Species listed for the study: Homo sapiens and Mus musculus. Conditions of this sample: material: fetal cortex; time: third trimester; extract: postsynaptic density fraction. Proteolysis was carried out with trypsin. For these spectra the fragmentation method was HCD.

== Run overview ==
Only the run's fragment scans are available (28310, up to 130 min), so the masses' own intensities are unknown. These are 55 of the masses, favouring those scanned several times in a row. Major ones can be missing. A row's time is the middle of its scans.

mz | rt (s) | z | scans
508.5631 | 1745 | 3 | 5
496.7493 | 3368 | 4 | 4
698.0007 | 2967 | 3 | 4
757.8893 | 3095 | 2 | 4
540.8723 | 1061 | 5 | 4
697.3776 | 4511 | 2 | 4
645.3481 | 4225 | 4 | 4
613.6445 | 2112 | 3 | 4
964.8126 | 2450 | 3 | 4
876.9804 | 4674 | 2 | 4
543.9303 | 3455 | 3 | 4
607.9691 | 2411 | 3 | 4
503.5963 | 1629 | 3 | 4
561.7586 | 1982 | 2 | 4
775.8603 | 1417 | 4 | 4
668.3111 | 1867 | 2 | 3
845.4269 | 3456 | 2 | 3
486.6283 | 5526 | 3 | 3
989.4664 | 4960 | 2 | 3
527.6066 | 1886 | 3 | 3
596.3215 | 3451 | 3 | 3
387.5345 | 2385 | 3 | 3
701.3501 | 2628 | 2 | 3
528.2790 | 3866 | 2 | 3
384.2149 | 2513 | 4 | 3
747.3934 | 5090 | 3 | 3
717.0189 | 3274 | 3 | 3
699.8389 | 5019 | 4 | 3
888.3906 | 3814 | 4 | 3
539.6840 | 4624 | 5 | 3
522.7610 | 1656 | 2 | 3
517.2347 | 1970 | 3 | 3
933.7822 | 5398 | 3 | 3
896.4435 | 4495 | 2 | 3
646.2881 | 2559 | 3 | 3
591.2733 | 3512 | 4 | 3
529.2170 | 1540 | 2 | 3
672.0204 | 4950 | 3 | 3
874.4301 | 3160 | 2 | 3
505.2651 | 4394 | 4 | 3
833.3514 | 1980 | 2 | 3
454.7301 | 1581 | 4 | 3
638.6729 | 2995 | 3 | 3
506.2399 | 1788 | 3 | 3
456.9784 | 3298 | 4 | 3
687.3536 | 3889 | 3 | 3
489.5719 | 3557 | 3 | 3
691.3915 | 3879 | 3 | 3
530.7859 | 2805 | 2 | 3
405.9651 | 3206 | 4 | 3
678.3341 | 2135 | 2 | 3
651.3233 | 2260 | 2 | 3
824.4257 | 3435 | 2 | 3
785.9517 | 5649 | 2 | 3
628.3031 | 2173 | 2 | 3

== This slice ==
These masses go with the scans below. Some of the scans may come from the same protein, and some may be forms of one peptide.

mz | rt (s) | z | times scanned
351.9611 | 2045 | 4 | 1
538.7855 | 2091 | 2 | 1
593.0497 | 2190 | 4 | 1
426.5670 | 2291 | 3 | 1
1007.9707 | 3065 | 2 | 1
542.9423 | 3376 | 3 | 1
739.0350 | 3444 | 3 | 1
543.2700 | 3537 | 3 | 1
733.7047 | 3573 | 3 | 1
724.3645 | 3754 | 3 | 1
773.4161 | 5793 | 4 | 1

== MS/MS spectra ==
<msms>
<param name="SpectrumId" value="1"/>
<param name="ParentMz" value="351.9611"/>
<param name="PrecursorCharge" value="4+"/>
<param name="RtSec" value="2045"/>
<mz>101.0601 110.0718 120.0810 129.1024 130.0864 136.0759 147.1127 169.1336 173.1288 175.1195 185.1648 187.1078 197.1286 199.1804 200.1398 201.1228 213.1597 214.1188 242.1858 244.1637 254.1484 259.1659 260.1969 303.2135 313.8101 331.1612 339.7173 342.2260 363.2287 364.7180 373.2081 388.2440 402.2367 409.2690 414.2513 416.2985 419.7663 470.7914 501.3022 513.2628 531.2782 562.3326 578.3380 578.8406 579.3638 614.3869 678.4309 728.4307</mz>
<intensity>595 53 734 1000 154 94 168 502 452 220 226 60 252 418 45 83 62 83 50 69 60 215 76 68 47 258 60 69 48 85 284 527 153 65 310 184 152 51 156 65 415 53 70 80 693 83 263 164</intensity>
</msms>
First choice: SIKSDVPVYLKR - confident
Ion assignments: 136.0759: imm Y | 173.1288: a2 | 175.1195: y1 | 200.1398: y3-NH3^2+ | 201.1228: b2 | 259.1659: y6^3+ | 303.2135: y2 | 331.1612: KSD internal | 339.7173: y5^2+ | 388.2440: y6^2+ | 402.2367: y10^3+ | 416.2985: y3 | 513.2628: b5-H2O | 531.2782: b5 | 562.3326: y4-NH3 | 579.3638: y4 | 678.4309: y5

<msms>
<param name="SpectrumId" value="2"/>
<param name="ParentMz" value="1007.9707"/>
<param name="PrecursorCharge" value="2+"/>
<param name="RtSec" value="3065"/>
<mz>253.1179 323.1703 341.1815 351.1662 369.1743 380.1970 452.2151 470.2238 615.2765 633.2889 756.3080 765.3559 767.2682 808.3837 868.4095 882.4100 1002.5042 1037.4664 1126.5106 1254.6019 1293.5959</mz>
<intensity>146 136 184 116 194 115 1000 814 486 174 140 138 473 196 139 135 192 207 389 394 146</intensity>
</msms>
First choice: (pyro)-QASVTYQKPDKQEEFYA - probable
Ion assignments: 253.1179: y2 | 341.1815: a4 | 351.1662: b4-H2O | 369.1743: b4 | 452.2151: b5-H2O | 470.2238: b5 | 615.2765: b6-H2O | 633.2889: b6 | 808.3837: b14^2+ | 1126.5106: y9 | 1254.6019: y10

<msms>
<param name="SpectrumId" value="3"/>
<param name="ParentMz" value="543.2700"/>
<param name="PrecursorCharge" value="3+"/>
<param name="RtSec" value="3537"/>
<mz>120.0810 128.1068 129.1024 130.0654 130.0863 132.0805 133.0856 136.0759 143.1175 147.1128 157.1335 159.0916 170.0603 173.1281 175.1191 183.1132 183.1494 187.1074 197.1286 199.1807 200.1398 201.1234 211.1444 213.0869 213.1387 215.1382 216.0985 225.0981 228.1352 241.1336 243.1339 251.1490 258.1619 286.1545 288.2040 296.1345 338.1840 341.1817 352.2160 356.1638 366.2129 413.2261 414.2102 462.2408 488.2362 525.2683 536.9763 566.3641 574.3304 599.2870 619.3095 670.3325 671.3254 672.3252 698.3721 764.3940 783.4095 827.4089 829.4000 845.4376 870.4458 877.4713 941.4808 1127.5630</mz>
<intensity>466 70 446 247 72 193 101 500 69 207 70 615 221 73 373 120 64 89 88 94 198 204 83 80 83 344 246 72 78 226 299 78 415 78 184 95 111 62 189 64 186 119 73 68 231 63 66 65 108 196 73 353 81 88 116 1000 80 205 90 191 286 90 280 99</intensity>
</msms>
First choice: WVSQWASLAAN(deam)HTR - probable
Ion assignments: 159.0916: imm W | 175.1191: y1 | 258.1619: a2 | 286.1545: b2 | 413.2261: y3 | 462.2408: y9-H2O^2+ | 599.2870: y5 | 619.3095: y11-H2O^2+ | 670.3325: y6 | 783.4095: y7 | 870.4458: y8 | 941.4808: y9 | 1127.5630: y10

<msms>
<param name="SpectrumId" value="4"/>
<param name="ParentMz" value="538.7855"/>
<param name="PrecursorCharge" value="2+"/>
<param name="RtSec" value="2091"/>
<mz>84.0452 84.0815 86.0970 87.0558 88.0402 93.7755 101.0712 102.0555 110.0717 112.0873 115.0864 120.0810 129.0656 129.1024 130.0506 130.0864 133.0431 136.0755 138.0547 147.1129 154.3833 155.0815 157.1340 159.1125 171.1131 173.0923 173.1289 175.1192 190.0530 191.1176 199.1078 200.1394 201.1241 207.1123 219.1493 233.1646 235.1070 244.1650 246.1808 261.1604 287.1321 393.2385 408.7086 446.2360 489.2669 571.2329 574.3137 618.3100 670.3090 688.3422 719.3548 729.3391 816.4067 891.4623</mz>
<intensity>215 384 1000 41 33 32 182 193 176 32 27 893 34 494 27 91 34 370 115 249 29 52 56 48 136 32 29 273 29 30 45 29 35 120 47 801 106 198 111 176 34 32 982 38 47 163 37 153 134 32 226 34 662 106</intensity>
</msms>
First choice: FLPTENEVK - confident
Ion assignments: 84.0452: imm E-H2O | 84.0815: imm K-NH3 | 86.0970: imm L/I | 87.0558: imm N | 102.0555: imm E | 120.0810: imm F | 129.1024: y1-H2O | 130.0864: y1-NH3 | 147.1129: y1 | 171.1131: PT-CO internal | 199.1078: PT internal | 233.1646: a2 | 246.1808: y2 | 261.1604: b2 | 408.7086: y7^2+ | 489.2669: y4 | 571.2329: PTENE internal | 618.3100: y5 | 670.3090: PTENEV internal | 719.3548: y6 | 816.4067: y7

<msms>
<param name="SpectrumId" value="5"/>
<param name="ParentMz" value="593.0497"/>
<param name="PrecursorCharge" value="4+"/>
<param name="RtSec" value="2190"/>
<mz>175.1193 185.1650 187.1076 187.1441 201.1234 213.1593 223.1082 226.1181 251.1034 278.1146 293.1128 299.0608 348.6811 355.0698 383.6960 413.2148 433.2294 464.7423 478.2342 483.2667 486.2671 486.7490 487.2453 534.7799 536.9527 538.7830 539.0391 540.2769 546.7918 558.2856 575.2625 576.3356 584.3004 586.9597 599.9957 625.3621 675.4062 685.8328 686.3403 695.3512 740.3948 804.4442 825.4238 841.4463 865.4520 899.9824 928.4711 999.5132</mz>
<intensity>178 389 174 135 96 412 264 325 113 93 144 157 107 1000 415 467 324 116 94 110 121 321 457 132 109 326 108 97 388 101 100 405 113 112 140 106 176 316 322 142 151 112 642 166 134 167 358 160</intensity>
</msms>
First choice: SVDKQHAVINYDASTDEHLVK - confident
Ion assignments: 187.1076: b2 | 383.6960: b7^2+ | 433.2294: b8^2+ | 464.7423: y8^2+ | 540.2769: b5-H2O | 546.7918: b10^2+ | 558.2856: b5 | 625.3621: y5 | 685.8328: b12^2+ | 686.3403: b12^2+ 13C | 695.3512: b6 | 740.3948: y6 | 841.4463: y7 | 865.4520: b8 | 928.4711: y8 | 999.5132: y9

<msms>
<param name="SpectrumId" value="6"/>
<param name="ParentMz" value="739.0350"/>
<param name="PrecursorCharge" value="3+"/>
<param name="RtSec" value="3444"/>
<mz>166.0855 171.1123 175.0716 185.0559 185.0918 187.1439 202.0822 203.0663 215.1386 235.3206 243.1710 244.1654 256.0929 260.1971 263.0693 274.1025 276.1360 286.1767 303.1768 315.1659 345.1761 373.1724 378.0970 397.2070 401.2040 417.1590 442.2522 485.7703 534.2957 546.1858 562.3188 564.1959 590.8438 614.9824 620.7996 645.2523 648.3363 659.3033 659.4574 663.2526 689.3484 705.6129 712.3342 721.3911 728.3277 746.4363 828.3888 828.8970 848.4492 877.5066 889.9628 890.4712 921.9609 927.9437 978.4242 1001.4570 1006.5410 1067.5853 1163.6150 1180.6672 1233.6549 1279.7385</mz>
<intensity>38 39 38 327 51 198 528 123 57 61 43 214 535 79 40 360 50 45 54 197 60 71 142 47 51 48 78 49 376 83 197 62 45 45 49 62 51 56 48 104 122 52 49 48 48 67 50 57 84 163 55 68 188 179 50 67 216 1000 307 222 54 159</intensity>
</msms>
First choice: DSAVM(ox)DDSVVIPSHQVSTLAK - confident
Ion assignments: 171.1123: AV internal | 175.0716: a2 | 185.0559: b2-H2O | 185.0918: PS internal | 187.1439: TL-CO internal | 203.0663: b2 | 215.1386: TL internal | 256.0929: b3-H2O | 263.0693: M(ox)D internal | 274.1025: b3 | 286.1767: SVV internal | 315.1659: QVS internal | 345.1761: a4 | 373.1724: b4 | 378.0970: M(ox)DD internal | 401.2040: DSVV internal | 417.1590: DDSV internal | 442.2522: y8^2+ | 485.7703: y9^2+ | 534.2957: y10^2+ | 590.8438: y11^2+ | 746.4363: y7 | 848.4492: y16^2+ | 889.9628: y17-CH4SO^2+ | 890.4712: y17-CH4SO^2+ 13C | 921.9609: y17^2+ | 1067.5853: y10 | 1180.6672: y11 | 1279.7385: y12

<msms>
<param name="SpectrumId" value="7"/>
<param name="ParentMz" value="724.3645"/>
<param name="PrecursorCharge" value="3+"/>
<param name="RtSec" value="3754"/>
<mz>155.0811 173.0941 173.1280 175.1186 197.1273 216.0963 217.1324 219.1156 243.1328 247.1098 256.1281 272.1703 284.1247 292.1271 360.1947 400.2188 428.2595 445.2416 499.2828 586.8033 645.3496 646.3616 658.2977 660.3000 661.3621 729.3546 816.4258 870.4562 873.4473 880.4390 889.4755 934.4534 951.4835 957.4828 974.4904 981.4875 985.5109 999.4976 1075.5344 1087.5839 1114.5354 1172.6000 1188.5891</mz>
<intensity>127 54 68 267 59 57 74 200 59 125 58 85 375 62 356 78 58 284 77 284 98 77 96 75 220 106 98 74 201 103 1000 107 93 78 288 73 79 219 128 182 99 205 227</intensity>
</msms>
First choice: ELVKAAEEEPGEPFEIVER - probable
Ion assignments: 155.0811: PG internal | 175.1186: y1 | 243.1328: b2 | 284.1247: EPG internal | 400.2188: KAAE internal | 445.2416: y7^2+ | 499.2828: y4-NH3 | 586.8033: y10^2+ | 645.3496: y5 | 870.4562: b8 | 889.4755: y7 | 934.4534: b17^2+ | 981.4875: b9-H2O | 999.4976: b9 | 1075.5344: y9 | 1172.6000: y10

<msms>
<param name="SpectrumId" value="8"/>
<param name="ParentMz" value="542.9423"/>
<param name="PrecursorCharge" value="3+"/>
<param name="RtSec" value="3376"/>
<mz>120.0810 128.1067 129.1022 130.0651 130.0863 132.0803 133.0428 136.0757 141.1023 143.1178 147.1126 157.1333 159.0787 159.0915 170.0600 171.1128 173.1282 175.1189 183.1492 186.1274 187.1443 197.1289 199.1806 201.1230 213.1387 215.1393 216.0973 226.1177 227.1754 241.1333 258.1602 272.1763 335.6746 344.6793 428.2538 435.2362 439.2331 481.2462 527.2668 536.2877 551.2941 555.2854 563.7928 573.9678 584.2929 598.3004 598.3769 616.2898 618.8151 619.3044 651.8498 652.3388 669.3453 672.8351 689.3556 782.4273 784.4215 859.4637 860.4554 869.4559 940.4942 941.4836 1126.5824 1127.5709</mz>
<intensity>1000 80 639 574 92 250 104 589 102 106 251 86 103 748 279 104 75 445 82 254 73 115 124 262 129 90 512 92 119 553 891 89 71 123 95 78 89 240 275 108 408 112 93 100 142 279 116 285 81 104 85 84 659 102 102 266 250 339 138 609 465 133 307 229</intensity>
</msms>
Against scan 3, this peptide measures about 0.98 Da lighter. The peaks in common include scan 3's y1. Moved by the same mass: scan 3's y5 to 598.3004, y6 to 669.3453, y7 to 782.4273, y8 to 869.4559, y9 to 940.4942.
First choice: WVSQWASLAANHTR - confident
Ion assignments: 159.0915: imm W | 175.1189: y1 | 258.1602: a2 | 435.2362: y8^2+ | 527.2668: y4 | 555.2854: y10-NH3^2+ | 563.7928: y10^2+ | 598.3004: y5 | 618.8151: y11-H2O^2+ | 619.3044: y11-NH3^2+ | 669.3453: y6 | 782.4273: y7 | 869.4559: y8 | 940.4942: y9 | 1126.5824: y10

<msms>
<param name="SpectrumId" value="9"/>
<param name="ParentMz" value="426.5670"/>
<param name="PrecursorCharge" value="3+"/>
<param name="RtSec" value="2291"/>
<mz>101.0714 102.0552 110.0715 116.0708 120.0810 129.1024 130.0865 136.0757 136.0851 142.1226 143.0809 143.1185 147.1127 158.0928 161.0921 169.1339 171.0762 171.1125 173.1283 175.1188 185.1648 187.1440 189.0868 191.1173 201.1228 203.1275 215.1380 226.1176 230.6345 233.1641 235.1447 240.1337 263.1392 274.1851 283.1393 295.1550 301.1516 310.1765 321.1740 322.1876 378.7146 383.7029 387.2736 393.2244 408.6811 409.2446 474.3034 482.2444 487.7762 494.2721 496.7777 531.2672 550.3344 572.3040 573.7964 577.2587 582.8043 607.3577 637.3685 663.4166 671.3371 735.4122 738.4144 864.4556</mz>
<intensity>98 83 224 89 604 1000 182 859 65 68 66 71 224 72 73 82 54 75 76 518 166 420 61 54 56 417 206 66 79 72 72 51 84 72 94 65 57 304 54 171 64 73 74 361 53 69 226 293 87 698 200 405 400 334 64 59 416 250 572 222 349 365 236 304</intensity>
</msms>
First choice: IGDKEGALTAFR - confident
Ion assignments: 102.0552: imm E | 120.0810: imm F | 143.1185: a2 | 158.0928: y1-NH3 | 171.1125: b2 | 175.1188: y1 | 263.1392: b5-H2O^2+ | 301.1516: GDK internal | 322.1876: y2 | 393.2244: y3 | 487.7762: y9-H2O^2+ | 494.2721: y4 | 496.7777: y9^2+ | 573.7964: y11-H2O^2+ | 582.8043: y11^2+ | 607.3577: y5 | 671.3371: b7 | 735.4122: y7 | 864.4556: y8

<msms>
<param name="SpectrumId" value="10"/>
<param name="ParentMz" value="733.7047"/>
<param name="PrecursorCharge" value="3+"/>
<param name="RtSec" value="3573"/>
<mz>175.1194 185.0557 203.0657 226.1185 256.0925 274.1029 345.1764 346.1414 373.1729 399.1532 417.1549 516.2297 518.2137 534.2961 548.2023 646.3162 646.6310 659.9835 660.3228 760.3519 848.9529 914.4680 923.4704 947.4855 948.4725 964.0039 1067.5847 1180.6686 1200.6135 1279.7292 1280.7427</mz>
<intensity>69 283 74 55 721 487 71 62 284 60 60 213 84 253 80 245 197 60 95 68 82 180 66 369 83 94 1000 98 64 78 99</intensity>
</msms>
Against scan 6, this peptide measures about 15.99 Da lighter. The peaks in common include scan 6's b2, b3, b4, y10, y10^2+, y11 and y12.
First choice: DSAVMDDSVVIPSHQVSTLAK - probable
Ion assignments: 185.0557: b2-H2O | 203.0657: b2 | 256.0925: b3-H2O | 274.1029: b3 | 345.1764: a4 | 346.1414: VMD internal | 373.1729: b4 | 534.2961: y10^2+ | 1067.5847: y10 | 1180.6686: y11 | 1279.7292: y12 | 1280.7427: y12 13C

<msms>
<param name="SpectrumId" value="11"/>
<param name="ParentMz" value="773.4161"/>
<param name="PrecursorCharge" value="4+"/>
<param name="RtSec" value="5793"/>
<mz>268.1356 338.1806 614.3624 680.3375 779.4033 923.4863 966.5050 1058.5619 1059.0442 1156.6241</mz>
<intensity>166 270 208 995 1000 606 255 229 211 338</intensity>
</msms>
First choice: SHLVNEVPVLASPDLLSEVSEMKQDLIK - possible
Ion assignments: 338.1806: b3 | 680.3375: b6 | 779.4033: b7 | 966.5050: y17^2+ | 1058.5619: y19^2+ | 1156.6241: y21^2+

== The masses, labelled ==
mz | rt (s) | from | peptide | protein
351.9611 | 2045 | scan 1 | SIKSDVPVYLKR | CEP170
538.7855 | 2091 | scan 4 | FLPTENEVK | FMNL2
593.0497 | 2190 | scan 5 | SVDKQHAVINYDASTDEHLVK | CEP170
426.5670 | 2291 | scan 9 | IGDKEGALTAFR | PSMD6
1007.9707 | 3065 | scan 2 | (pyro)-QASVTYQKPDKQEEFYA | SDC3
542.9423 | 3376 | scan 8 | WVSQWASLAANHTR | CEP170
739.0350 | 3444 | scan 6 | DSAVM(ox)DDSVVIPSHQVSTLAK | ANK2
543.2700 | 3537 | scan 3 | WVSQWASLAAN(deam)HTR | CEP170
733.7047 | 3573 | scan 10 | DSAVMDDSVVIPSHQVSTLAK | ANK2
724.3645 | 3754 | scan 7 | ELVKAAEEEPGEPFEIVER | ANK2
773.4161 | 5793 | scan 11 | SHLVNEVPVLASPDLLSEVSEMKQDLIK (uncertain) | ANK2, if the peptide is right

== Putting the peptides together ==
- Scans 1, 3, 5 and 8: 3 peptides of Centrosomal protein of 170 kDa (CEP170, Q5SW79). These scans cover residues 38-58, 356-367 and 583-596 of its 1584 residues.
- Scans 6, 7 and 10: 2 peptides of Ankyrin-2 (ANK2, Q01484). These scans cover residues 918-938 and 1536-1554 of its 3957 residues. Scan 11 may belong here too.